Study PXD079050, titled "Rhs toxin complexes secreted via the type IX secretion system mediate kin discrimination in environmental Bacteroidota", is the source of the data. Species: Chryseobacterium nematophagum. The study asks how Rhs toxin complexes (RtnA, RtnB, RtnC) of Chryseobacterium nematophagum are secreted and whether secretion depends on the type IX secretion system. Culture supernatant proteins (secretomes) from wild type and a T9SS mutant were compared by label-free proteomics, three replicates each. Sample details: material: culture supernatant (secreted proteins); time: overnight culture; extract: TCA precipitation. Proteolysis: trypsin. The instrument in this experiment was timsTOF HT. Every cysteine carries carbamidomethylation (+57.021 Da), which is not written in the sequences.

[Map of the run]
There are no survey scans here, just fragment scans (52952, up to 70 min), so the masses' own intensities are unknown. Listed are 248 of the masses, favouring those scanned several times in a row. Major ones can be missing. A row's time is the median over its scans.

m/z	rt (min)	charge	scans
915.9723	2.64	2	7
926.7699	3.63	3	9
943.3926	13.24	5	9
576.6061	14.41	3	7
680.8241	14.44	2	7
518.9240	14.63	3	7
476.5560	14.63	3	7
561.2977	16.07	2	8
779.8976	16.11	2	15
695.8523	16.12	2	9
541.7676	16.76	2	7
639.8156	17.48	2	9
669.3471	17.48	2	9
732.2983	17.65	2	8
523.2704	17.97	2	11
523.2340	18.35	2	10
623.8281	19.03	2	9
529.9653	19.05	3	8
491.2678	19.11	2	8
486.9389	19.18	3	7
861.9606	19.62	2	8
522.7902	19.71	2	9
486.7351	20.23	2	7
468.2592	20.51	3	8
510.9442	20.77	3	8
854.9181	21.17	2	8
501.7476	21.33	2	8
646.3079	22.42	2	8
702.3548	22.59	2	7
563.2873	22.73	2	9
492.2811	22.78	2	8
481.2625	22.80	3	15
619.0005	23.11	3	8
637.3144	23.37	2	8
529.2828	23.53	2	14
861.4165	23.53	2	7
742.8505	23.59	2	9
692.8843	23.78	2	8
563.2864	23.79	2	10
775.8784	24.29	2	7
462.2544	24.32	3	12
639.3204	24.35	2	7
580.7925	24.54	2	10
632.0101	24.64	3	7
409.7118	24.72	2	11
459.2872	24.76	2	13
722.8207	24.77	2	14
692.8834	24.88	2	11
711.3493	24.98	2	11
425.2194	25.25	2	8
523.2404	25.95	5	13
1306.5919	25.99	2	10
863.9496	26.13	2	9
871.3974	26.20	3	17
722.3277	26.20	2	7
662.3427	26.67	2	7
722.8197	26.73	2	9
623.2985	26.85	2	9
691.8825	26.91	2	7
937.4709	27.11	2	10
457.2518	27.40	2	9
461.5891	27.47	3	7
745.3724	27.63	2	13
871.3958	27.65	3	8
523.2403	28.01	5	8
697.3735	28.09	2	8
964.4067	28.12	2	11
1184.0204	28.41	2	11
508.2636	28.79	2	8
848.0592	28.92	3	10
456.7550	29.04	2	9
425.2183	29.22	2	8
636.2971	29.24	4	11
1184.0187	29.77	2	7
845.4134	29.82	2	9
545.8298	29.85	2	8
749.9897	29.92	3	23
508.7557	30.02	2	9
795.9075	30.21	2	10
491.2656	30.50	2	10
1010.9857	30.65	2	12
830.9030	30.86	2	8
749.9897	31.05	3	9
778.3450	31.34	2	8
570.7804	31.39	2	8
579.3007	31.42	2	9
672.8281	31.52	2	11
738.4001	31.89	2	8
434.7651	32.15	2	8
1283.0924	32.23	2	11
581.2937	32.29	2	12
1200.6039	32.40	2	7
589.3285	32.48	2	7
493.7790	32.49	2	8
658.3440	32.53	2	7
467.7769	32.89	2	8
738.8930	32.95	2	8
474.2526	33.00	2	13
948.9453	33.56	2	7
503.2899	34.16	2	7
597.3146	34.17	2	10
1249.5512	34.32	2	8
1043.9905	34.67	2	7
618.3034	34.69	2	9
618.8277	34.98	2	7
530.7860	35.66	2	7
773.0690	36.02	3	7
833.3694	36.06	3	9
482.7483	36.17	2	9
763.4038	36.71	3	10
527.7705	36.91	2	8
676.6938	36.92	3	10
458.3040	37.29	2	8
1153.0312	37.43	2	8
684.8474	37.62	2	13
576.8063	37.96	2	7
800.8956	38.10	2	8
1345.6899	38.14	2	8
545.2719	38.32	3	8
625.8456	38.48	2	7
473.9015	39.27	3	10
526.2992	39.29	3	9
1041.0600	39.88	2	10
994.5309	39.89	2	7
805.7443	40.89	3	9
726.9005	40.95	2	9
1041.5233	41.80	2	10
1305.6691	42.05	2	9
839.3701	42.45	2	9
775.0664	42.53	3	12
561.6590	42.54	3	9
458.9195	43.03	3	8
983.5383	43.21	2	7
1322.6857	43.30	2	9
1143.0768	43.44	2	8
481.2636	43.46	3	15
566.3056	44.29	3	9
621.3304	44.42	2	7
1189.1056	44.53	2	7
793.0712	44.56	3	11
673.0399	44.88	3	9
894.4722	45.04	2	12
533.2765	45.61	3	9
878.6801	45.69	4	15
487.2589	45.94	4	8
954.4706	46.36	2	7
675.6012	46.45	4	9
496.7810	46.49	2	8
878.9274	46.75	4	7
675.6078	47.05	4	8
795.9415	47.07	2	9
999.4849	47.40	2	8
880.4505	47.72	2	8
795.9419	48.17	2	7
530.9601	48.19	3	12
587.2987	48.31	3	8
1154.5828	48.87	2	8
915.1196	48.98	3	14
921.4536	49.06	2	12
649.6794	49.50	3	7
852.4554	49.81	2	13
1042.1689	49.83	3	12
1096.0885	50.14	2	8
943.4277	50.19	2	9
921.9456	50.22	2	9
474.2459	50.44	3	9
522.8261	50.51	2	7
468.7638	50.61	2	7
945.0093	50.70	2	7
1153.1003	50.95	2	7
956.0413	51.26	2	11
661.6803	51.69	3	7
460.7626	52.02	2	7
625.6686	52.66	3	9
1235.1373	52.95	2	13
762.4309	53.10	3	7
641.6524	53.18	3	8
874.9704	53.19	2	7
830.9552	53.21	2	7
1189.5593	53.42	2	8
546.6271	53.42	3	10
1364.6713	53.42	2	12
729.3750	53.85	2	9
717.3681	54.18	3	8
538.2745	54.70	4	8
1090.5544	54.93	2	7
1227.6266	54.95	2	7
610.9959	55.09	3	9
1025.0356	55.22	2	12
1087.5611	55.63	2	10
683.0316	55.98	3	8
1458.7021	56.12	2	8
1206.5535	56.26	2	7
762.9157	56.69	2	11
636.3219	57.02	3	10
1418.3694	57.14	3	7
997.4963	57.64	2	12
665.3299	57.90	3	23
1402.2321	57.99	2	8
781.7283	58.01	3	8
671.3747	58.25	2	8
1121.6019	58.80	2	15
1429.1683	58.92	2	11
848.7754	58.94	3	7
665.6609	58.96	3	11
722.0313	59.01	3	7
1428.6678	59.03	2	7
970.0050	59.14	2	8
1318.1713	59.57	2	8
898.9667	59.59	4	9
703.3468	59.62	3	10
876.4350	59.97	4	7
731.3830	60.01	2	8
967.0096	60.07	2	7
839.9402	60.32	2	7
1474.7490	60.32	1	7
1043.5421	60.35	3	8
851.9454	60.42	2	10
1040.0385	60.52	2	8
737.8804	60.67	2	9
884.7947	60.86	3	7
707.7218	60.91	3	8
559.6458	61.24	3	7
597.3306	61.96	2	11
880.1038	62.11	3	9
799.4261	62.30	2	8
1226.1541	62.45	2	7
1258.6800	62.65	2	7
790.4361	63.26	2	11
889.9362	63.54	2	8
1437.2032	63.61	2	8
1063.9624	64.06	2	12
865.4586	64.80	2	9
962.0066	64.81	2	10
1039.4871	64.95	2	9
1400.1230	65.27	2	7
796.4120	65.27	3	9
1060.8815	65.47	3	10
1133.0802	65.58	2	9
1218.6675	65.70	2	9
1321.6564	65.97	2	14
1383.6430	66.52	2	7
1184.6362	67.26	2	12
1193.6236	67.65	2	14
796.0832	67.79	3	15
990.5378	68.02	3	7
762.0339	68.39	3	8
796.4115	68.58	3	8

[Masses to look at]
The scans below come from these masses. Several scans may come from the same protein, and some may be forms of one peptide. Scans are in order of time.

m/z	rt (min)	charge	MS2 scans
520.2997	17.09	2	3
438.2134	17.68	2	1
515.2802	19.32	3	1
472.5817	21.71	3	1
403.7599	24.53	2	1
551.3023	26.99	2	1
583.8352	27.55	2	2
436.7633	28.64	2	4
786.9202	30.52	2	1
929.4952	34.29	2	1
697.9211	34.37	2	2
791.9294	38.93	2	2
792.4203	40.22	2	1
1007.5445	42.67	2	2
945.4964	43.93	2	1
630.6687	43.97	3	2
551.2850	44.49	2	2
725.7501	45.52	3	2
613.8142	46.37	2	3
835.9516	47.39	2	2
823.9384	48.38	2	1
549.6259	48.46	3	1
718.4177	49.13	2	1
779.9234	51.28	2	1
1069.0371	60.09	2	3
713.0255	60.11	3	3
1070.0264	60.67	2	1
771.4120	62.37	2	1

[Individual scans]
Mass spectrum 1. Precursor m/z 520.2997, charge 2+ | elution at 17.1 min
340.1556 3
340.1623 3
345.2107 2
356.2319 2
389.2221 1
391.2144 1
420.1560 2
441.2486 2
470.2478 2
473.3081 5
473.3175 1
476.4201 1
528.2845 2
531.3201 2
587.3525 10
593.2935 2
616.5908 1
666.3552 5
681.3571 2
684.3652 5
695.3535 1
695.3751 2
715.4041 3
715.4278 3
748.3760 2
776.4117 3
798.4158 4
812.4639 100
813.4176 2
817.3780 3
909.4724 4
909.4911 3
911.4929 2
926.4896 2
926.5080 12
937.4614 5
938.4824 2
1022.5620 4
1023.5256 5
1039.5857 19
Fragment matches: 473.3081 -> y(4) | 587.3525 -> y(5) +N | 715.4041 -> y(6) +Q | 812.4639 -> y(7) +P | 926.5080 -> y(8) +N | 909.4724 -> y(8)-NH3 | 1039.5857 -> parent | 340.1623 -> int(NPQ) | 441.2486 -> int(NPTK) | 666.3552 -> int(PQNPTK)
Peptide call: INPQNPTKK
ID confidence: probable, 90%
Protein: Uncharacterized protein (D1632_15290, A0A3M7L829)

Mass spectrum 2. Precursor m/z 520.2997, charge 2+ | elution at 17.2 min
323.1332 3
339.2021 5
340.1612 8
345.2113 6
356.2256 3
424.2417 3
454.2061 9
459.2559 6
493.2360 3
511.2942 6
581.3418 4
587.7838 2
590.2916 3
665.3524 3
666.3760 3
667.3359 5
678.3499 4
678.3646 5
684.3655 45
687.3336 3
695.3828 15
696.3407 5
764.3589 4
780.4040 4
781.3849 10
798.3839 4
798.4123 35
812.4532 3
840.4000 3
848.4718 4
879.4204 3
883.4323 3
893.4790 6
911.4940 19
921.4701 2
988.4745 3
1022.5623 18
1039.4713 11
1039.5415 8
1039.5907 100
Fragment matches: 345.2113 -> y(3) +PTK | 459.2559 -> y(4) +N | 684.3655 -> y(6) +PQ | 798.4123 -> y(7) +N | 911.4940 -> y(8) +I | 356.2256 -> b(3) +KIN | 581.3418 -> b(5) +PQ | 695.3828 -> b(6) +N | 893.4790 -> b(8) +PT | 667.3359 -> y(6)-NH3 | 780.4040 -> y(7)-H2O | 781.3849 -> y(7)-NH3 | 339.2021 -> b(3)-NH3 | 678.3499 -> b(6)-NH3 | 511.2942 -> parent-H2O²⁺ | 1039.5907 -> parent | 340.1612 -> int(NPQ) | 454.2061 -> int(NPQN)
Peptide call: KINPQNPTK
ID confidence: secure, 99%
Protein: Uncharacterized protein (D1632_15290, A0A3M7L829)

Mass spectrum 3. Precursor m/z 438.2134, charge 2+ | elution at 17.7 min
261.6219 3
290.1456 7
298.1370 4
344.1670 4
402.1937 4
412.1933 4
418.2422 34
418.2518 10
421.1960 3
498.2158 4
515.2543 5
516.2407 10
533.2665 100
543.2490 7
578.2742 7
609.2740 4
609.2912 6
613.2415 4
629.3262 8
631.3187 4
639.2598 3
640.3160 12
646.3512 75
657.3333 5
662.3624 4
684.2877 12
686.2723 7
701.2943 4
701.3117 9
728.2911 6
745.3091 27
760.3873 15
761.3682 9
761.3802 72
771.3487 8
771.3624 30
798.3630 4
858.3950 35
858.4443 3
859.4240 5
Fragment matches: 290.1456 -> y(2) +DR | 418.2422 -> y(3) +K | 533.2665 -> y(4) +D | 646.3512 -> y(5) +I | 761.3802 -> y(6) +D | 701.3117 -> b(6) | 515.2543 -> y(4)-H2O | 516.2407 -> y(4)-NH3 | 629.3262 -> y(5)-NH3 | 684.2877 -> b(6)-NH3
Peptide call: NDIDKDR
ID confidence: secure, 99%
Protein: DUF4136 domain-containing protein (D1632_07305, A0A3M7L9H9)

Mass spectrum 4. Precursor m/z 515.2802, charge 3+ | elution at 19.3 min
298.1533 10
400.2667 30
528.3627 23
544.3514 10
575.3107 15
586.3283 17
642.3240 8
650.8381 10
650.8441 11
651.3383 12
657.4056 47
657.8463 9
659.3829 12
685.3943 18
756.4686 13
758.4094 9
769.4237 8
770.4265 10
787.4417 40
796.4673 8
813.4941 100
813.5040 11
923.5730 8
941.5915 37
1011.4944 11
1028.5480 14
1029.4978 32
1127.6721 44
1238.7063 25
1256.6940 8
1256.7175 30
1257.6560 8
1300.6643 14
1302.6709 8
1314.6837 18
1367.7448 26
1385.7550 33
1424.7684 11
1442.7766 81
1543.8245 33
Fragment matches: 400.2667 -> y(3) +PRK | 528.3627 -> y(4) +K | 657.4056 -> y(5) +E | 756.4686 -> y(6) +V | 813.4941 -> y(7) +G | 941.5915 -> y(8) +K | 1127.6721 -> y(9) +W | 1256.7175 -> y(10) +E | 1385.7550 -> y(11) +E | 1442.7766 -> y(12) +G | 796.4673 -> y(7)-NH3 | 923.5730 -> y(8)-H2O | 1238.7063 -> y(10)-H2O | 1367.7448 -> y(11)-H2O | 1424.7684 -> y(12)-H2O | 1543.8245 -> parent
Peptide call: TGEEWKGVEKPRK
ID confidence: secure, 99%
Protein: Uncharacterized protein (D1632_15290, A0A3M7L829)

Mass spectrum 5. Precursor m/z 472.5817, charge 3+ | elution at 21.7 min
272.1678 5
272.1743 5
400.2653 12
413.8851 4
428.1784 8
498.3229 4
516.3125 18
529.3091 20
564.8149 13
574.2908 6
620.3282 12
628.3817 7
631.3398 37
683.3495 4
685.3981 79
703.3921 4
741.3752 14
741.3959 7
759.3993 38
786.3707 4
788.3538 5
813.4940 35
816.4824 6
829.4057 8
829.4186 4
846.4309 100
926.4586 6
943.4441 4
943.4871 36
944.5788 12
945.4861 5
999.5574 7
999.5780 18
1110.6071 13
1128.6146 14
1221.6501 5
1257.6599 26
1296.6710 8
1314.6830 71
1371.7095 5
Compared with scan 4, the neutral mass is about 128.10 Da lighter. Shifted by that mass: scan 4's y(3) to 272.1743 (y(2) here), y(4) to 400.2653 (y(3) here), y(5) to 529.3091 (y(4) here), y(6) to 628.3817 (y(5) here), y(7) to 685.3981 (y(6) here).
Fragment matches: 272.1743 -> y(2) +PR | 400.2653 -> y(3) +K | 529.3091 -> y(4) +E | 628.3817 -> y(5) +V | 685.3981 -> y(6) +G | 813.4940 -> y(7) +K | 999.5780 -> y(8) +W | 1128.6146 -> y(9) +E | 564.8149 -> y(9)²⁺ | 1257.6599 -> y(10) +E | 1314.6830 -> y(11) +G | 788.3538 -> b(7) | 1110.6071 -> y(9)-H2O | 620.3282 -> y(10)-H2O²⁺ | 1296.6710 -> y(11)-H2O
Peptide call: TGEEWKGVEKPR
ID confidence: secure, 99%
Protein: Uncharacterized protein (D1632_15290, A0A3M7L829)

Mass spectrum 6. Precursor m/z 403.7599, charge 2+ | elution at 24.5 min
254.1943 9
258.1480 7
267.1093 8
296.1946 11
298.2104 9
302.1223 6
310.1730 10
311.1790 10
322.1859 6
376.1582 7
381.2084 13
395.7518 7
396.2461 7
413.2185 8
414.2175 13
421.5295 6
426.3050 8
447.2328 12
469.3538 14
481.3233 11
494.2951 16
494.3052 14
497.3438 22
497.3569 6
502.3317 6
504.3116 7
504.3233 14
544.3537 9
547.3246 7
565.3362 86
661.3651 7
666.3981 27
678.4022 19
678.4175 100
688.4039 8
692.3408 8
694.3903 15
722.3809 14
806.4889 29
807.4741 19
Fragment matches: 310.1730 -> y(2) +YK | 381.2084 -> y(3) +A | 494.2951 -> y(4) +L | 565.3362 -> y(5) +A | 678.4175 -> y(6) +L | 426.3050 -> b(4) | 497.3438 -> b(5) +A | 296.1946 -> b(3)-NH3 | 298.2104 -> int(LAL)
Peptide call: KLALAYK
ID confidence: secure, 99%
Protein: Uncharacterized protein (D1632_15290, A0A3M7L829)

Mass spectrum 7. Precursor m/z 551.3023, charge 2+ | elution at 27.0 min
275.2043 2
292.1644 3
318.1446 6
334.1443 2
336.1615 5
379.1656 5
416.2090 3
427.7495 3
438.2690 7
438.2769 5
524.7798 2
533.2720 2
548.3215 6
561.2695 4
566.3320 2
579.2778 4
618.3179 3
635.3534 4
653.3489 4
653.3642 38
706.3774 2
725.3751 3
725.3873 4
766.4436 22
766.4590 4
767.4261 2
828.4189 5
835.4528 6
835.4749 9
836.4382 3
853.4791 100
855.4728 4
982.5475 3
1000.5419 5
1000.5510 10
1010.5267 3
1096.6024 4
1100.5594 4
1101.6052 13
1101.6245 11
Fragment matches: 275.2043 -> y(2) +KK | 438.2690 -> y(3) +Y | 566.3320 -> y(4) +Q | 653.3642 -> y(5) +S | 766.4436 -> y(6) +L | 853.4791 -> y(7) +S | 1000.5419 -> y(8) +F | 336.1615 -> b(3) +TFS | 548.3215 -> y(4)-H2O | 635.3534 -> y(5)-H2O | 835.4749 -> y(7)-H2O | 836.4382 -> y(7)-NH3 | 982.5475 -> y(8)-H2O | 318.1446 -> b(3)-H2O | 292.1644 -> int(YK)
Peptide call: TFSLSQYKK
ID confidence: secure, 99%
Protein: Uncharacterized protein (D1632_15290, A0A3M7L829)

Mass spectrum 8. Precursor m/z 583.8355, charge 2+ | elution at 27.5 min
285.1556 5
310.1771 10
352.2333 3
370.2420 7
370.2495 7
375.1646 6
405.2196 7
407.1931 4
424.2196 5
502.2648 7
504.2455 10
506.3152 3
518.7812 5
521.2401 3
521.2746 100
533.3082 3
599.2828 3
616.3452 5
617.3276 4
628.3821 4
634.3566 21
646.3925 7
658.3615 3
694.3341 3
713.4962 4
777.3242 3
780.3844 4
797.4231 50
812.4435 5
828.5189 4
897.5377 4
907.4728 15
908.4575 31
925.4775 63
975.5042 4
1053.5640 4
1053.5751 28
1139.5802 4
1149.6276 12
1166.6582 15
Fragment matches: 310.1771 -> y(2) +YK | 424.2196 -> y(3) +N | 521.2746 -> y(4) +P | 634.3566 -> y(5) +L | 797.4231 -> y(6) +Y | 925.4775 -> y(7) +Q | 1053.5751 -> y(8) +K | 370.2420 -> b(3) +LKQ | 533.3082 -> b(4) +Y | 646.3925 -> b(5) +L | 407.1931 -> y(3)-NH3 | 504.2455 -> y(4)-NH3 | 617.3276 -> y(5)-NH3 | 908.4575 -> y(7)-NH3 | 518.7812 -> y(8)-NH3²⁺ | 352.2333 -> b(3)-H2O | 628.3821 -> b(5)-H2O | 502.2648 -> b(8)-NH3²⁺ | 1166.6582 -> parent | 375.1646 -> int(PNY)
Peptide call: LKQYLPNYK
ID confidence: secure, 99%
Protein: Uncharacterized protein (D1632_15290, A0A3M7L829)

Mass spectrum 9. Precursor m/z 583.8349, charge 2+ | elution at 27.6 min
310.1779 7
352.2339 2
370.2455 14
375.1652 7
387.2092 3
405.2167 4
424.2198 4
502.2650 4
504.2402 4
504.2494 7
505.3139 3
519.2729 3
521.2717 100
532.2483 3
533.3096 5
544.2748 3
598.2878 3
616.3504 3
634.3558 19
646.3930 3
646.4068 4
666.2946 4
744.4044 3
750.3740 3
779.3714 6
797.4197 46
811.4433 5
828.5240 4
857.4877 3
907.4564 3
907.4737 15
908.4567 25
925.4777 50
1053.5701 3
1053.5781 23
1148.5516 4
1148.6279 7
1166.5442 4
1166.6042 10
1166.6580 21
Same precursor as scan 8 and at about the same time. Shared peaks include that scan's b(5), y(2), y(3), y(4), y(5), y(6), y(7) and y(8).
Fragment matches: 310.1779 -> y(2) +YK | 424.2198 -> y(3) +N | 521.2717 -> y(4) +P | 634.3558 -> y(5) +L | 797.4197 -> y(6) +Y | 925.4777 -> y(7) +Q | 1053.5701 -> y(8) +K | 370.2455 -> b(3) +LKQ | 533.3096 -> b(4) +Y | 646.3930 -> b(5) +L | 857.4877 -> b(7) +PN | 504.2494 -> y(4)-NH3 | 908.4567 -> y(7)-NH3 | 352.2339 -> b(3)-H2O | 502.2650 -> b(8)-NH3²⁺ | 505.3139 -> a(4) | 1166.6580 -> parent | 375.1652 -> int(PNY) | 405.2167 -> int(QYL)
Peptide call: LKQYLPNYK
ID confidence: secure, 99%
Protein: Uncharacterized protein (D1632_15290, A0A3M7L829)

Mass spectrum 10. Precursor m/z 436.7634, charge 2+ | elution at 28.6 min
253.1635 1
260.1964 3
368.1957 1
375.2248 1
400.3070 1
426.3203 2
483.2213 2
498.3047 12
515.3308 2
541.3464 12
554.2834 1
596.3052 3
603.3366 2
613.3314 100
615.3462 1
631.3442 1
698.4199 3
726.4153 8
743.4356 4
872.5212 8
Fragment matches: 260.1964 -> y(2) +LK | 375.2248 -> y(3) +D | 603.3366 -> y(5) +ID | 498.3047 -> b(4) | 613.3314 -> b(5) +D | 726.4153 -> b(6) +L | 253.1635 -> b(2)-NH3 | 596.3052 -> b(5)-NH3 | 698.4199 -> a(6) | 872.5212 -> parent
Peptide call: LRIDDLK
ID confidence: secure, 98%
Protein: DUF4136 domain-containing protein (D1632_07305, A0A3M7L9H9)

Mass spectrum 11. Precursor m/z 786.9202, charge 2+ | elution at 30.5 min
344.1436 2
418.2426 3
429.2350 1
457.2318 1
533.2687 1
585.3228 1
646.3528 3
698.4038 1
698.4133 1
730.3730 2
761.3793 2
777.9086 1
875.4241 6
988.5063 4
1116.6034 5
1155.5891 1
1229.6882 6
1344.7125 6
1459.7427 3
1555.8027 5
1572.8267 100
Against scan 3, the neutral mass is about 697.41 Da heavier. The peaks in common include scan 3's y(3), y(4), y(5) and y(6).
Fragment matches: 418.2426 -> y(3) +KDR | 533.2687 -> y(4) +D | 646.3528 -> y(5) +I | 761.3793 -> y(6) +D | 875.4241 -> y(7) +N | 988.5063 -> y(8) +L | 1116.6034 -> y(9) +K | 1229.6882 -> y(10) +L | 1344.7125 -> y(11) +D | 1459.7427 -> y(12) +D | 730.3730 -> y(12)²⁺ | 344.1436 -> b(3) +IDD | 457.2318 -> b(4) +L | 585.3228 -> b(5) +K | 698.4038 -> b(6) +L | 1155.5891 -> b(10) | 429.2350 -> a(4) | 777.9086 -> parent-H2O²⁺ | 1572.8267 -> parent
Peptide call: IDDLKLNDIDKDR
ID confidence: secure, 99%
Protein: DUF4136 domain-containing protein (D1632_07305, A0A3M7L9H9)

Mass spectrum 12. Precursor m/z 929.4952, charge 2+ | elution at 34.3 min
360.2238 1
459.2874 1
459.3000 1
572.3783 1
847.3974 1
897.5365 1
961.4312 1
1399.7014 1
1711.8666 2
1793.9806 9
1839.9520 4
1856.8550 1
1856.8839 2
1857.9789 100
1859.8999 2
Fragment matches: 360.2238 -> y(3) +NVK | 459.2874 -> y(4) +V | 572.3783 -> y(5) +I | 897.5365 -> y(8) +PDL | 847.3974 -> b(8) | 961.4312 -> b(9) +N | 1399.7014 -> b(13) | 1711.8666 -> b(16) +VNV | 1857.9789 -> parent
Peptide call: M(ox)KGLQSGENPDLIVNVK
ID confidence: probable, 90%
Protein: DUF4136 domain-containing protein (D1632_07305, A0A3M7L9H9)

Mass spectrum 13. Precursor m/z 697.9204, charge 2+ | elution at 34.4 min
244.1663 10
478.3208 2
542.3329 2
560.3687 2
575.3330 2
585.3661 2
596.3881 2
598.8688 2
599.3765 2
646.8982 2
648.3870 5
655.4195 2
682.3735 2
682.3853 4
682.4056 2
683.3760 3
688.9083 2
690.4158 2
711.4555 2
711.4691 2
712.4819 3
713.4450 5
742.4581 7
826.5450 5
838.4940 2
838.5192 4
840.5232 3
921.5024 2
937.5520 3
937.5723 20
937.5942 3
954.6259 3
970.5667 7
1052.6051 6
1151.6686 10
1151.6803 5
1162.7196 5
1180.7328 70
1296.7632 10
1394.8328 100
Fragment matches: 244.1663 -> y(2) +PK | 585.3661 -> y(5) +ELV | 713.4450 -> y(6) +K | 826.5450 -> y(7) +I | 954.6259 -> y(8) +K | 542.3329 -> y(9)²⁺ +E | 1180.7328 -> y(10) +P | 648.3870 -> y(11)²⁺ +D | 682.3735 -> b(6) | 1052.6051 -> b(9) +KEL | 1151.6686 -> b(10) +V | 937.5942 -> y(8)-NH3 | 1162.7196 -> y(10)-H2O | 921.5024 -> b(8)-H2O | 688.9083 -> parent-H2O²⁺ | 1394.8328 -> parent
Peptide call: VDPEKIKELVPK
ID confidence: secure, 99%
Protein: Uncharacterized protein (D1632_15290, A0A3M7L829)

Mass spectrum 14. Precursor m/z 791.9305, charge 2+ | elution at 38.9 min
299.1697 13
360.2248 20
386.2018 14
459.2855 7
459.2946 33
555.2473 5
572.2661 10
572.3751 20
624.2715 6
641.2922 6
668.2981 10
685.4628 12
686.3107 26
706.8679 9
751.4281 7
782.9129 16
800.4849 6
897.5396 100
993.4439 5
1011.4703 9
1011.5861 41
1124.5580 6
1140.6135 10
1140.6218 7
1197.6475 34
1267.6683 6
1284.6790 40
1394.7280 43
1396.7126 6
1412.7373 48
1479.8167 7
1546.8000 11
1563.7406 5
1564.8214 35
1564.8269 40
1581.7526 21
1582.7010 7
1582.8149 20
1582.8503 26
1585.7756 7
Relative to scan 12, this peptide measures about 275.13 Da lighter. Shared peaks include scan 12's y(3), y(4), y(5) and y(8). Shifted by that mass: that scan's b(8) to 572.2661 (b(6) here), b(9) to 686.3107 (b(7) here), b(13) to 1124.5580 (b(11) here).
Fragment matches: 360.2248 -> y(3) +NVK | 459.2946 -> y(4) +V | 572.3751 -> y(5) +I | 685.4628 -> y(6) +L | 800.4849 -> y(7) +D | 897.5396 -> y(8) +P | 1011.5861 -> y(9) +N | 1140.6218 -> y(10) +E | 1197.6475 -> y(11) +G | 1284.6790 -> y(12) +S | 1412.7373 -> y(13) +Q | 706.8679 -> y(13)²⁺ | 299.1697 -> b(3) +GLQ | 386.2018 -> b(4) +S | 572.2661 -> b(6) +GE | 686.3107 -> b(7) +N | 1011.4703 -> b(10) +PDL | 1124.5580 -> b(11) +I | 1267.6683 -> y(12)-NH3 | 1394.7280 -> y(13)-H2O | 555.2473 -> b(6)-NH3 | 668.2981 -> b(7)-H2O | 782.9129 -> parent-H2O²⁺ | 1582.8503 -> parent
Peptide call: GLQSGENPDLIVNVK
ID confidence: secure, 99%
Protein: DUF4136 domain-containing protein (D1632_07305, A0A3M7L9H9)

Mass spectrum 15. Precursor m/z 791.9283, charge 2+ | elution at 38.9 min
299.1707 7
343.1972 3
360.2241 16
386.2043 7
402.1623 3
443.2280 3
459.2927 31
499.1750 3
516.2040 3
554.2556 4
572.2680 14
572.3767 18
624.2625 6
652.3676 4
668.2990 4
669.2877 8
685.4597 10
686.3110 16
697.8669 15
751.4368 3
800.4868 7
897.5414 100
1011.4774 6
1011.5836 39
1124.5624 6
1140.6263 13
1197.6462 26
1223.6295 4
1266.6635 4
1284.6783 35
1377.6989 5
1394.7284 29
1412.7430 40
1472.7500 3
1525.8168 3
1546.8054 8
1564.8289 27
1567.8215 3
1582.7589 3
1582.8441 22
The same precursor as scan 14 and at about the same time. Shared peaks include that scan's y(6), y(7), y(8), y(9), y(10), y(11), y(12) and y(13).
Fragment matches: 360.2241 -> y(3) +NVK | 459.2927 -> y(4) +V | 572.3767 -> y(5) +I | 685.4597 -> y(6) +L | 800.4868 -> y(7) +D | 897.5414 -> y(8) +P | 1011.5836 -> y(9) +N | 1140.6263 -> y(10) +E | 1197.6462 -> y(11) +G | 1284.6783 -> y(12) +S | 1412.7430 -> y(13) +Q | 1525.8168 -> y(14) +L | 299.1707 -> b(3) +GLQ | 386.2043 -> b(4) +S | 443.2280 -> b(5) +G | 572.2680 -> b(6) +E | 686.3110 -> b(7) +N | 1011.4774 -> b(10) +PDL | 1124.5624 -> b(11) +I | 1223.6295 -> b(12) +V | 343.1972 -> y(3)-NH3 | 1266.6635 -> y(12)-H2O | 1394.7284 -> y(13)-H2O | 697.8669 -> y(13)-H2O²⁺ | 554.2556 -> b(6)-H2O | 668.2990 -> b(7)-H2O | 669.2877 -> b(7)-NH3 | 1582.8441 -> parent | 402.1623 -> int(QSGE) | 652.3676 -> int(PDLIVN)
Peptide call: GLQSGENPDLIVNVK
ID confidence: secure, 99%
Protein: DUF4136 domain-containing protein (D1632_07305, A0A3M7L9H9)

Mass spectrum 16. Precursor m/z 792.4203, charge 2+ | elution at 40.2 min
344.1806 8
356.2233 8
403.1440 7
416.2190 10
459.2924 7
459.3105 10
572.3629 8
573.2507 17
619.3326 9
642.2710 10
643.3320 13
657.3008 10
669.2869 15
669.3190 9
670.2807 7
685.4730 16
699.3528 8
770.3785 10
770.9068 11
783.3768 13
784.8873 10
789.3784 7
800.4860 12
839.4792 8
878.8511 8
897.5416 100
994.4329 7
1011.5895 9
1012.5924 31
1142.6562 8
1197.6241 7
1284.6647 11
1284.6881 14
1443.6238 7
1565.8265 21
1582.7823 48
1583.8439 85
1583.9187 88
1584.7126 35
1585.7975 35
Relative to scan 14, the neutral mass is about 0.98 Da heavier. Shared peaks include scan 14's y(4), y(6), y(7), y(8), y(9), y(11) and y(12). Moved by the same mass: that scan's b(6) to 573.2507.
Fragment matches: 459.2924 -> y(4) | 685.4730 -> y(6) +LI | 800.4860 -> y(7) +D | 897.5416 -> y(8) +P | 1011.5895 -> y(9) +N | 1197.6241 -> y(11) +GE | 1284.6881 -> y(12) +S | 573.2507 -> b(6) | 669.2869 -> b(7)-H2O | 670.2807 -> b(7)-NH3 | 994.4329 -> b(10)-H2O | 403.1440 -> int(Q(deam)SGE)
Peptide call: GLQ(deam)SGENPDLIVNVK
ID confidence: probable, 95%
Protein: DUF4136 domain-containing protein (D1632_07305, A0A3M7L9H9)

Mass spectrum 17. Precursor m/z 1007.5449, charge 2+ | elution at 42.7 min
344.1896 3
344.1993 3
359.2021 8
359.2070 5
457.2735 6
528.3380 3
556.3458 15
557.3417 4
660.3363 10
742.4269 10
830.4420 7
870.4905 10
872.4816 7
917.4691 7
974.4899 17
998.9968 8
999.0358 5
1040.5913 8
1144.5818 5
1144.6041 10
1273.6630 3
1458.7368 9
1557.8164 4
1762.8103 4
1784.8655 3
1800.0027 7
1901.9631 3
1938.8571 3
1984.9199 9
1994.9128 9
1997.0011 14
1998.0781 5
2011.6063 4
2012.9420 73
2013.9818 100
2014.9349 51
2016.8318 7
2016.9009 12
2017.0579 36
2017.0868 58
Fragment matches: 359.2021 -> y(3) +SPR | 660.3363 -> y(6) +SVD | 830.4420 -> y(8) +GI | 917.4691 -> y(9) +S | 974.4899 -> y(10) +G | 1144.6041 -> y(12) +GI | 1458.7368 -> y(14) +WQ | 1557.8164 -> y(15) +V | 344.1896 -> b(3) +TNK | 457.2735 -> b(4) +L | 556.3458 -> b(5) +V | 742.4269 -> b(6) +W | 870.4905 -> b(7) +Q | 1040.5913 -> b(9) +GI | 999.0358 -> parent-NH3²⁺
Peptide call: TNKLVWQGIGSGISVDSPR
ID confidence: secure, 99%
Protein: DUF4136 domain-containing protein (D1632_07305, A0A3M7L9H9)

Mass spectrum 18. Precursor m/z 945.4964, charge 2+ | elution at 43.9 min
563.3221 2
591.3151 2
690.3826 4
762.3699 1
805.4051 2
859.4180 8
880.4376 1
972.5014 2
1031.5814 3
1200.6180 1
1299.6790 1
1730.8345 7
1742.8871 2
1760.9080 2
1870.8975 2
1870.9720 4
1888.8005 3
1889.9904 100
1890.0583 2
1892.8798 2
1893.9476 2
Fragment matches: 762.3699 -> y(6) | 859.4180 -> y(7) +P | 972.5014 -> y(8) +I | 1200.6180 -> y(10) +DI | 1299.6790 -> y(11) +V | 591.3151 -> b(5) | 690.3826 -> b(6) +V | 805.4051 -> b(7) +D | 1031.5814 -> b(9) +II | 563.3221 -> a(5) | 1889.9904 -> parent
Peptide call: DKFSIVDIIPNEKEDK
ID confidence: probable, 90%
Protein: Uncharacterized protein (D1632_15290, A0A3M7L829)

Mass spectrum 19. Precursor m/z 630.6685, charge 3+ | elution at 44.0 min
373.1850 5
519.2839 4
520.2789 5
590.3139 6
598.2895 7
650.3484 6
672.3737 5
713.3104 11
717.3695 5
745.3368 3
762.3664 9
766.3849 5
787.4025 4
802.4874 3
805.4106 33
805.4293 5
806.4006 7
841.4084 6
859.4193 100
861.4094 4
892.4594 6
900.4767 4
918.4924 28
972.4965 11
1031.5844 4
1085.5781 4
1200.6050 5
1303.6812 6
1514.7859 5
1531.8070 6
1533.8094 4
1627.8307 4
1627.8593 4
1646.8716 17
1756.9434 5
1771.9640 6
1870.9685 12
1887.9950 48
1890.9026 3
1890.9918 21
Same neutral mass as scan 18, in a different charge state and at about the same time. Recurring here: that scan's b(7), b(9), y(6), y(7), y(8) and y(10).
Fragment matches: 519.2839 -> y(4) | 762.3664 -> y(6) +NE | 859.4193 -> y(7) +P | 972.4965 -> y(8) +I | 1085.5781 -> y(9) +I | 1200.6050 -> y(10) +D | 650.3484 -> y(11)²⁺ +V | 1646.8716 -> y(14) +FSI | 805.4106 -> b(7) | 918.4924 -> b(8) +I | 1031.5844 -> b(9) +I | 745.3368 -> y(6)-NH3 | 841.4084 -> y(7)-H2O | 1756.9434 -> y(15)-H2O | 373.1850 -> b(3)-H2O | 672.3737 -> b(6)-H2O | 787.4025 -> b(7)-H2O | 900.4767 -> b(8)-H2O | 598.2895 -> int(PNEKE) | 713.3104 -> int(PNEKED)
Peptide call: DKFSIVDIIPNEKEDK
ID confidence: secure, 99%
Protein: Uncharacterized protein (D1632_15290, A0A3M7L829)

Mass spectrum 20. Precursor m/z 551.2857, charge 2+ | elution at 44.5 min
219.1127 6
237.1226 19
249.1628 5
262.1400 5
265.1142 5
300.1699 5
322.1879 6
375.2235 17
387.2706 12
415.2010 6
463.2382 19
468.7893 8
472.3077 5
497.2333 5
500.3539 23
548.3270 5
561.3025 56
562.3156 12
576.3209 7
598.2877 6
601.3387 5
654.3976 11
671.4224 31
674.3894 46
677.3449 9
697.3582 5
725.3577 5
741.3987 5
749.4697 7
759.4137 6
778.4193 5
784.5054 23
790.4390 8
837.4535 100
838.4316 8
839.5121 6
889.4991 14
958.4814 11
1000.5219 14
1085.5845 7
Fragment matches: 262.1400 -> y(2) +DK | 375.2235 -> y(3) +I | 561.3025 -> y(4) +W | 674.3894 -> y(5) +L | 837.4535 -> y(6) +Y | 1000.5219 -> y(7) +Y | 265.1142 -> b(2) +TY | 237.1226 -> a(2) | 300.1699 -> int(LW) | 415.2010 -> int(WID) | 576.3209 -> int(YLWI)
Peptide call: TYYLWIDK
ID confidence: secure, 99%
Protein: Uncharacterized protein (D1632_15290, A0A3M7L829)

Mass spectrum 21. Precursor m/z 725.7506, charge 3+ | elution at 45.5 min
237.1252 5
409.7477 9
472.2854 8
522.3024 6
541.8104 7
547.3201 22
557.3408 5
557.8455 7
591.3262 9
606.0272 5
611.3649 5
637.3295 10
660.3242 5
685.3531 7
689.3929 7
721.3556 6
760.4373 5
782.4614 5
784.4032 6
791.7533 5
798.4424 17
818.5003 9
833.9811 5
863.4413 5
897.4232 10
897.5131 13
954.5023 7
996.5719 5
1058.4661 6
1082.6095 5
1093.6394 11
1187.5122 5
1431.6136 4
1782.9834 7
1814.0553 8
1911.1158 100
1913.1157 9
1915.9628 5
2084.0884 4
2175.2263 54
Fragment matches: 522.3024 -> y(4) | 685.3531 -> y(5) +Y | 798.4424 -> y(6) +L | 897.5131 -> y(7) +V | 996.5719 -> y(8) +V | 1093.6394 -> y(9) +P | 547.3201 -> y(9)²⁺ | 611.3649 -> y(10)²⁺ +K | 782.4614 -> y(13)²⁺ +KDV | 1814.0553 -> y(15) +HL | 1911.1158 -> y(16) +P | 954.5023 -> b(8) | 1082.6095 -> b(9) +K | 541.8104 -> b(9)²⁺ | 689.3929 -> b(12)²⁺ +PVV | 1782.9834 -> b(15) +LYE | 237.1252 -> a(2) | 2175.2263 -> parent | 591.3262 -> int(PHLKD)
Peptide call: TYPHLKDVKPVVLYEFVK
ID confidence: secure, 99%
Protein: Uncharacterized protein (D1632_15290, A0A3M7L829)

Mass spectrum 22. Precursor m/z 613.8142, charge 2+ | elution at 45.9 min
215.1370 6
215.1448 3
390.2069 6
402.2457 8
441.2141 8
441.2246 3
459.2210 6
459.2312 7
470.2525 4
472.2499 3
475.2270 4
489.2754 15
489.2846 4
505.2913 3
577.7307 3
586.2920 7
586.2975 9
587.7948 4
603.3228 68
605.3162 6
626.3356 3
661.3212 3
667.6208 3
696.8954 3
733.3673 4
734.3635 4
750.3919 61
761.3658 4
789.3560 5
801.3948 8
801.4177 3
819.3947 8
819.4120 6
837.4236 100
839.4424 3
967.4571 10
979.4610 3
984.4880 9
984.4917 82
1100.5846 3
Fragment matches: 402.2457 -> y(3) +LNR | 489.2754 -> y(4) +S | 603.3228 -> y(5) +N | 750.3919 -> y(6) +F | 837.4236 -> y(7) +S | 984.4880 -> y(8) +F | 390.2069 -> b(3) +ELF | 472.2499 -> y(4)-NH3 | 586.2920 -> y(5)-NH3 | 733.3673 -> y(6)-NH3 | 819.4120 -> y(7)-H2O | 967.4571 -> y(8)-NH3 | 459.2210 -> b(4)-H2O | 215.1370 -> a(2)
Peptide call: ELFSFNSLNR
ID confidence: secure, 99%
Protein: Uncharacterized protein (D1632_15290, A0A3M7L829)

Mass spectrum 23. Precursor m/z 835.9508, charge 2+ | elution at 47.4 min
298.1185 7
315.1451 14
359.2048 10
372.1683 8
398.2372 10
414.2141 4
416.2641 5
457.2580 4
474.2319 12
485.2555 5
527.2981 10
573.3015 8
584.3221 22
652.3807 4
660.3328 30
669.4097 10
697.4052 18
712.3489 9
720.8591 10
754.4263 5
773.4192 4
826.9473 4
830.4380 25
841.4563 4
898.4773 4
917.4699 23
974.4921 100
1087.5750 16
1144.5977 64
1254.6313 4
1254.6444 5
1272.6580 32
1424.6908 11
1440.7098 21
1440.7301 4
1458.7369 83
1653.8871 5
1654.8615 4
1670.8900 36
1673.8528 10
Relative to scan 17, this peptide measures about 343.19 Da lighter. Recurring here: scan 17's y(3), y(6), y(8), y(9), y(10), y(12) and y(14). Moved by the same mass: scan 17's b(7) to 527.2981 (b(4) here), b(9) to 697.4052 (b(6) here).
Fragment matches: 359.2048 -> y(3) +SPR | 474.2319 -> y(4) +D | 573.3015 -> y(5) +V | 660.3328 -> y(6) +S | 773.4192 -> y(7) +I | 830.4380 -> y(8) +G | 917.4699 -> y(9) +S | 974.4921 -> y(10) +G | 1087.5750 -> y(11) +I | 1144.5977 -> y(12) +G | 1272.6580 -> y(13) +Q | 1458.7369 -> y(14) +W | 527.2981 -> b(4) | 584.3221 -> b(5) +G | 697.4052 -> b(6) +I | 754.4263 -> b(7) +G | 841.4563 -> b(8) +S | 898.4773 -> b(9) +G | 1254.6444 -> y(13)-H2O | 1440.7301 -> y(14)-H2O | 669.4097 -> a(6) | 826.9473 -> parent-H2O²⁺ | 1670.8900 -> parent | 315.1451 -> int(WQ) | 372.1683 -> int(WQG) | 414.2141 -> int(VWQ) | 485.2555 -> int(WQGI)
Peptide call: LVWQGIGSGISVDSPR
ID confidence: secure, 99%
Protein: DUF4136 domain-containing protein (D1632_07305, A0A3M7L9H9)

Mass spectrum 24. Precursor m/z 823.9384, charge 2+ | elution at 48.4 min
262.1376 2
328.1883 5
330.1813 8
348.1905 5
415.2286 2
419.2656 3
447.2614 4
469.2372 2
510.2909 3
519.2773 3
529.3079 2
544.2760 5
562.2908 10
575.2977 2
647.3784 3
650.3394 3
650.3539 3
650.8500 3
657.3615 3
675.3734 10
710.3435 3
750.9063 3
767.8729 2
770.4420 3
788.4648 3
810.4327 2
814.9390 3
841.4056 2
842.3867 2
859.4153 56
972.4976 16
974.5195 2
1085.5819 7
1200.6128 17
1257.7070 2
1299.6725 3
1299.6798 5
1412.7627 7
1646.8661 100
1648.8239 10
Compared with scan 18, the neutral mass is about 243.12 Da lighter. The peaks in common include that scan's y(7), y(8), y(10) and y(11). Shifted by that mass: that scan's b(5) to 348.1905 (b(3) here), b(6) to 447.2614 (b(4) here), b(7) to 562.2908 (b(5) here), b(9) to 788.4648 (b(7) here).
Fragment matches: 262.1376 -> y(2) +DK | 519.2773 -> y(4) +KE | 859.4153 -> y(7) +PNE | 972.4976 -> y(8) +I | 1085.5819 -> y(9) +I | 1200.6128 -> y(10) +D | 1299.6798 -> y(11) +V | 650.3394 -> y(11)²⁺ | 1412.7627 -> y(12) +I | 348.1905 -> b(3) +FSI | 447.2614 -> b(4) +V | 562.2908 -> b(5) +D | 675.3734 -> b(6) +I | 788.4648 -> b(7) +I | 841.4056 -> y(7)-H2O | 842.3867 -> y(7)-NH3 | 330.1813 -> b(3)-H2O | 544.2760 -> b(5)-H2O | 657.3615 -> b(6)-H2O | 770.4420 -> b(7)-H2O | 419.2656 -> a(4) | 647.3784 -> a(6) | 814.9390 -> parent-H2O²⁺ | 1646.8661 -> parent | 328.1883 -> int(IVD) | 469.2372 -> int(PNEK)
Peptide call: FSIVDIIPNEKEDK
ID confidence: secure, 99%
Protein: Uncharacterized protein (D1632_15290, A0A3M7L829)

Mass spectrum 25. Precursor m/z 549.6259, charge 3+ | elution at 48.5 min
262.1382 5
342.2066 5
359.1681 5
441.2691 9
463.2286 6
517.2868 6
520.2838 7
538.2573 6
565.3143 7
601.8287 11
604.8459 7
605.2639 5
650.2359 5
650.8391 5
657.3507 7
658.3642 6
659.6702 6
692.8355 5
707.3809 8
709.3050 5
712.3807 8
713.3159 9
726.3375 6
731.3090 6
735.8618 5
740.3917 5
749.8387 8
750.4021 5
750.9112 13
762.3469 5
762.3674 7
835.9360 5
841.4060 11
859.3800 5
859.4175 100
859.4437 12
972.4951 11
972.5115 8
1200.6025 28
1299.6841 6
The same neutral mass as scan 24, at another charge and at about the same time. Recurring here: that scan's y(2), y(7), y(8), y(10) and y(11).
Fragment matches: 262.1382 -> y(2) +DK | 762.3674 -> y(6) | 859.4175 -> y(7) +P | 972.4951 -> y(8) +I | 1200.6025 -> y(10) +DI | 1299.6841 -> y(11) +V | 750.4021 -> y(13)²⁺ +SI | 841.4060 -> y(7)-H2O | 657.3507 -> b(6)-H2O | 441.2691 -> int(IVDI) | 713.3159 -> int(PNEKED)
Peptide call: FSIVDIIPNEKEDK
ID confidence: secure, 99%
Protein: Uncharacterized protein (D1632_15290, A0A3M7L829)

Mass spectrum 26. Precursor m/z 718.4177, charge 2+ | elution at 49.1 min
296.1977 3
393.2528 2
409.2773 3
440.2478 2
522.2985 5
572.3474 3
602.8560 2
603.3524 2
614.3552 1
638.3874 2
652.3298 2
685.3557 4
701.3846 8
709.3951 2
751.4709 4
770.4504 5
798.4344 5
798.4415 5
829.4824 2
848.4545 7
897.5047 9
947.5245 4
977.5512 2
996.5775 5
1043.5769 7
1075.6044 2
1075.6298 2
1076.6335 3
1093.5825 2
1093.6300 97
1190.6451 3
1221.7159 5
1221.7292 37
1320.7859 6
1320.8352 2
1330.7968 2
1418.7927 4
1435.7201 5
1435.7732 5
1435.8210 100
Relative to scan 21, this peptide measures about 739.41 Da lighter. Recurring here: scan 21's y(5), y(6), y(7), y(8) and y(9). Shifted by that mass: that scan's b(15) to 1043.5769 (b(9) here).
Fragment matches: 393.2528 -> y(3) +FVK | 685.3557 -> y(5) +YE | 798.4415 -> y(6) +L | 897.5047 -> y(7) +V | 996.5775 -> y(8) +V | 1093.6300 -> y(9) +P | 1221.7292 -> y(10) +K | 1320.7859 -> y(11) +V | 440.2478 -> b(4) | 638.3874 -> b(6) +VV | 751.4709 -> b(7) +L | 1043.5769 -> b(9) +YE | 1190.6451 -> b(10) +F | 1075.6298 -> y(9)-H2O | 602.8560 -> y(10)-NH3²⁺ | 1435.8210 -> parent | 296.1977 -> int(PVV) | 572.3474 -> int(PVVLY) | 701.3846 -> int(PVVLYE) | 603.3524 -> y(10)-NH3²⁺+i | 1076.6335 -> y(9)-H2O+i
Peptide call: DVKPVVLYEFVK
ID confidence: secure, 99%
Protein: Uncharacterized protein (D1632_15290, A0A3M7L829)

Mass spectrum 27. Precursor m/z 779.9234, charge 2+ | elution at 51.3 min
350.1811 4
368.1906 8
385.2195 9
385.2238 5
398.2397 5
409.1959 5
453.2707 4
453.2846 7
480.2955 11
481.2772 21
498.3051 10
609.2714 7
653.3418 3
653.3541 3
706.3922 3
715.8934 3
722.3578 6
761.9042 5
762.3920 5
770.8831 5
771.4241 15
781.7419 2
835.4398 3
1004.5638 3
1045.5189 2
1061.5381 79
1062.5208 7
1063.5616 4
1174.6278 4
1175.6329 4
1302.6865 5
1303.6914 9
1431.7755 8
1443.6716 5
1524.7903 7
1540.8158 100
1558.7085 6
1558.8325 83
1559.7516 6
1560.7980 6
Fragment matches: 409.1959 -> y(3) +MMK | 609.2714 -> y(5) +AE | 722.3578 -> y(6) +L | 835.4398 -> y(7) +I | 1061.5381 -> y(9) +PE | 1174.6278 -> y(10) +I | 1302.6865 -> y(11) +Q | 715.8934 -> y(12)²⁺ +K | 385.2195 -> b(3) +QKQ | 498.3051 -> b(4) +I | 368.1906 -> b(3)-NH3 | 480.2955 -> b(4)-H2O | 481.2772 -> b(4)-NH3 | 706.3922 -> b(6)-H2O | 1004.5638 -> b(9)-NH3 | 1558.8325 -> parent | 453.2707 -> int(IPEI) | 653.3541 -> int(PEILAE) | 1175.6329 -> y(10)+i
Peptide call: QKQIPEILAEMMK
ID confidence: secure, 99%
Protein: DUF4136 domain-containing protein (D1632_07305, A0A3M7L9H9)

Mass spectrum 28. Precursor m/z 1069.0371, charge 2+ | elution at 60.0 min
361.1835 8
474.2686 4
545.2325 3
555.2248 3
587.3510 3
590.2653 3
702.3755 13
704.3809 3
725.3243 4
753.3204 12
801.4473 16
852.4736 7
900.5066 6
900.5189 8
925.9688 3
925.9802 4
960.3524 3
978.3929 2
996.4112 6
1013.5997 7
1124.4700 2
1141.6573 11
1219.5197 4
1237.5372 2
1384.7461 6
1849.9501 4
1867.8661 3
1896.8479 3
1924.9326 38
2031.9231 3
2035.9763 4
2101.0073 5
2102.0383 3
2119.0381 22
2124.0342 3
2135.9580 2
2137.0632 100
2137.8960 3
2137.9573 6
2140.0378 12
Fragment matches: 361.1835 -> y(3) +DAR | 474.2686 -> y(4) +I | 587.3510 -> y(5) +L | 702.3755 -> y(6) +D | 801.4473 -> y(7) +V | 900.5189 -> y(8) +V | 1013.5997 -> y(9) +L | 1141.6573 -> y(11) +GA | 1384.7461 -> y(13) +NE | 1849.9501 -> y(17) | 590.2653 -> b(5) | 753.3204 -> b(6) +Y | 996.4112 -> b(8) +NE | 1124.4700 -> b(10) +GA | 1237.5372 -> b(11) +L | 978.3929 -> b(8)-H2O | 1219.5197 -> b(11)-H2O | 725.3243 -> a(6) | 2137.0632 -> parent
Peptide call: TWTSNYNEGALVVDLIDAR
ID confidence: secure, 99%
Protein: DUF4136 domain-containing protein (D1632_07305, A0A3M7L9H9)

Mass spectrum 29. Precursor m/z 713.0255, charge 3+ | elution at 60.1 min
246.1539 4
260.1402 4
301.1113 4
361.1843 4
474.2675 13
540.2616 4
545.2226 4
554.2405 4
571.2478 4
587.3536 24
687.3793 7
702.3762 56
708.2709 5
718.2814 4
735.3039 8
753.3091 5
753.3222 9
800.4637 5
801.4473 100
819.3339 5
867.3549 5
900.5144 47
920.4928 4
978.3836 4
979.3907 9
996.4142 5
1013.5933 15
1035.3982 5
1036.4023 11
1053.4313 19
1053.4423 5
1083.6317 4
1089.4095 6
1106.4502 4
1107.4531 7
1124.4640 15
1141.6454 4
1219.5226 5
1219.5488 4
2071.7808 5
The same neutral mass as scan 28, in a different charge state and at about the same time. The peaks in common include that scan's y(3), y(4), y(5), y(6), y(7), y(8), y(9) and y(11).
Fragment matches: 246.1539 -> y(2) +AR | 361.1843 -> y(3) +D | 474.2675 -> y(4) +I | 587.3536 -> y(5) +L | 702.3762 -> y(6) +D | 801.4473 -> y(7) +V | 900.5144 -> y(8) +V | 1013.5933 -> y(9) +L | 1141.6454 -> y(11) +GA | 753.3222 -> b(6) | 867.3549 -> b(7) +N | 996.4142 -> b(8) +E | 1053.4313 -> b(9) +G | 1124.4640 -> b(10) +A | 735.3039 -> b(6)-H2O | 978.3836 -> b(8)-H2O | 979.3907 -> b(8)-NH3 | 1035.3982 -> b(9)-H2O | 1036.4023 -> b(9)-NH3 | 1106.4502 -> b(10)-H2O | 1107.4531 -> b(10)-NH3 | 1219.5488 -> b(11)-H2O | 260.1402 -> a(2)
Peptide call: TWTSNYNEGALVVDLIDAR
ID confidence: secure, 99%
Protein: DUF4136 domain-containing protein (D1632_07305, A0A3M7L9H9)

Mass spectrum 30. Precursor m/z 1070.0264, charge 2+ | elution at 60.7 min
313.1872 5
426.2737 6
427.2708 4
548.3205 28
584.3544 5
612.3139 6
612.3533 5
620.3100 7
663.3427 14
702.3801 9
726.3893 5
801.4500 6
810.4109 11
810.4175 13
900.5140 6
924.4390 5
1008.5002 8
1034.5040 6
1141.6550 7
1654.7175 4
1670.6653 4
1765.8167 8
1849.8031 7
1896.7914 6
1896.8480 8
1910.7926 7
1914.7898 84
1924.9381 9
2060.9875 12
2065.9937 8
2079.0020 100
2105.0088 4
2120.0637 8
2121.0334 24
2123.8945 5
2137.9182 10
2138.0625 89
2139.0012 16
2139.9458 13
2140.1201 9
Fragment matches: 702.3801 -> y(6) | 801.4500 -> y(7) +V | 900.5140 -> y(8) +V | 1141.6550 -> y(11) +GAL
Peptide call: TWTSN(deam)YNEGALVVDLIDAR via the M+1 peak
ID confidence: outside chance, 35%
Next best: TWTSNYN(deam)EGALVVDLIDAR via the M+1 peak (outside chance, 20%)
Protein: DUF4136 domain-containing protein (D1632_07305, A0A3M7L9H9), if the peptide is right

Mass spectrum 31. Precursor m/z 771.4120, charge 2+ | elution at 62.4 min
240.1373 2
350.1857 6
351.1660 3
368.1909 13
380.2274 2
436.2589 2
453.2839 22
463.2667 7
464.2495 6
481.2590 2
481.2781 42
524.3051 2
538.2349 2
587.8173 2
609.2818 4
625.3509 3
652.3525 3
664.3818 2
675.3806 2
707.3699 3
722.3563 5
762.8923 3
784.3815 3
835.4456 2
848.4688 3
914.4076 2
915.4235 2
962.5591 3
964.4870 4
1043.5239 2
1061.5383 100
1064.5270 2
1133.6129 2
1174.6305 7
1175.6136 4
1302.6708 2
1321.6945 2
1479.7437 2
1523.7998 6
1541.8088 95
Compared with scan 27, the neutral mass is about 17.02 Da lighter. Recurring here: scan 27's y(5), y(6), y(7), y(9), y(10) and y(11). Shifted by that mass: that scan's b(3) to 368.1909, b(4) to 481.2781.
Fragment matches: 538.2349 -> y(4) | 609.2818 -> y(5) +A | 722.3563 -> y(6) +L | 835.4456 -> y(7) +I | 964.4870 -> y(8) +E | 1061.5383 -> y(9) +P | 1174.6305 -> y(10) +I | 587.8173 -> y(10)²⁺ | 1302.6708 -> y(11) +Q | 240.1373 -> b(2) +(pyro)-QK | 368.1909 -> b(3) +Q | 481.2781 -> b(4) +I | 707.3699 -> b(6) +PE | 1133.6129 -> b(10) | 1043.5239 -> y(9)-H2O | 350.1857 -> b(3)-H2O | 351.1660 -> b(3)-NH3 | 463.2667 -> b(4)-H2O | 464.2495 -> b(4)-NH3 | 453.2839 -> a(4) | 762.8923 -> parent-NH3²⁺ | 1541.8088 -> parent | 524.3051 -> int(PEILA)
Peptide call: (pyro)-QKQIPEILAEMMK
ID confidence: secure, 99%
Protein: DUF4136 domain-containing protein (D1632_07305, A0A3M7L9H9)

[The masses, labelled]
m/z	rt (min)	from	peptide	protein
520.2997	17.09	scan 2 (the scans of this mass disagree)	KINPQNPTK	Uncharacterized protein (A0A3M7L829)
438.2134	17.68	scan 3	NDIDKDR	DUF4136 domain-containing protein (A0A3M7L9H9)
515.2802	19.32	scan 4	TGEEWKGVEKPRK	Uncharacterized protein (A0A3M7L829)
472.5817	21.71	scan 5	TGEEWKGVEKPR	Uncharacterized protein (A0A3M7L829)
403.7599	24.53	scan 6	KLALAYK	Uncharacterized protein (A0A3M7L829)
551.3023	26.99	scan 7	TFSLSQYKK	Uncharacterized protein (A0A3M7L829)
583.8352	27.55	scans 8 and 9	LKQYLPNYK	Uncharacterized protein (A0A3M7L829)
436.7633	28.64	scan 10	LRIDDLK	DUF4136 domain-containing protein (A0A3M7L9H9)
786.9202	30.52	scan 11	IDDLKLNDIDKDR	DUF4136 domain-containing protein (A0A3M7L9H9)
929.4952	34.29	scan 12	M(ox)KGLQSGENPDLIVNVK	DUF4136 domain-containing protein (A0A3M7L9H9)
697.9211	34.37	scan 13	VDPEKIKELVPK	Uncharacterized protein (A0A3M7L829)
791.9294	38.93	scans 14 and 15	GLQSGENPDLIVNVK	DUF4136 domain-containing protein (A0A3M7L9H9)
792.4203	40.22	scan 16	GLQ(deam)SGENPDLIVNVK	DUF4136 domain-containing protein (A0A3M7L9H9)
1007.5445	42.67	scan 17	TNKLVWQGIGSGISVDSPR	DUF4136 domain-containing protein (A0A3M7L9H9)
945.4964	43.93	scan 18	DKFSIVDIIPNEKEDK	Uncharacterized protein (A0A3M7L829)
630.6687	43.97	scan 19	DKFSIVDIIPNEKEDK	Uncharacterized protein (A0A3M7L829)
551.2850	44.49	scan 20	TYYLWIDK	Uncharacterized protein (A0A3M7L829)
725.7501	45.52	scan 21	TYPHLKDVKPVVLYEFVK	Uncharacterized protein (A0A3M7L829)
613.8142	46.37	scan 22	ELFSFNSLNR	Uncharacterized protein (A0A3M7L829)
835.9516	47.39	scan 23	LVWQGIGSGISVDSPR	DUF4136 domain-containing protein (A0A3M7L9H9)
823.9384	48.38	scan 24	FSIVDIIPNEKEDK	Uncharacterized protein (A0A3M7L829)
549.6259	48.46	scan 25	FSIVDIIPNEKEDK	Uncharacterized protein (A0A3M7L829)
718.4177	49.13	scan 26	DVKPVVLYEFVK	Uncharacterized protein (A0A3M7L829)
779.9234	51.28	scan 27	QKQIPEILAEMMK	DUF4136 domain-containing protein (A0A3M7L9H9)
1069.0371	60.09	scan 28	TWTSNYNEGALVVDLIDAR	DUF4136 domain-containing protein (A0A3M7L9H9)
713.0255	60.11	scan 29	TWTSNYNEGALVVDLIDAR	DUF4136 domain-containing protein (A0A3M7L9H9)
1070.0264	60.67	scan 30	TWTSN(deam)YNEGALVVDLIDAR via the M+1 peak (only a guess)	DUF4136 domain-containing protein (A0A3M7L9H9), if the peptide is right
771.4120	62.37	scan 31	(pyro)-QKQIPEILAEMMK	DUF4136 domain-containing protein (A0A3M7L9H9)

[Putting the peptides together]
- Scans 1, 2, 4, 5, 6, 7, 8, 9, 13, 18, 19, 20, 21, 22, 24, 25 and 26: 14 peptides of Uncharacterized protein (D1632_15290, A0A3M7L829). These scans cover residues 31-37, 62-89, 139-160, 167-174, 177-192, 198-206 and 249-270 of its 270 residues.
- Scans 3, 10, 11, 12, 14, 15, 16, 17, 23, 27, 28, 29 and 31: 9 peptides of DUF4136 domain-containing protein (D1632_07305, A0A3M7L9H9). These scans cover residues 41-55, 66-82, 115-152 and 155-167 of its 174 residues. Scan 30 may belong here too.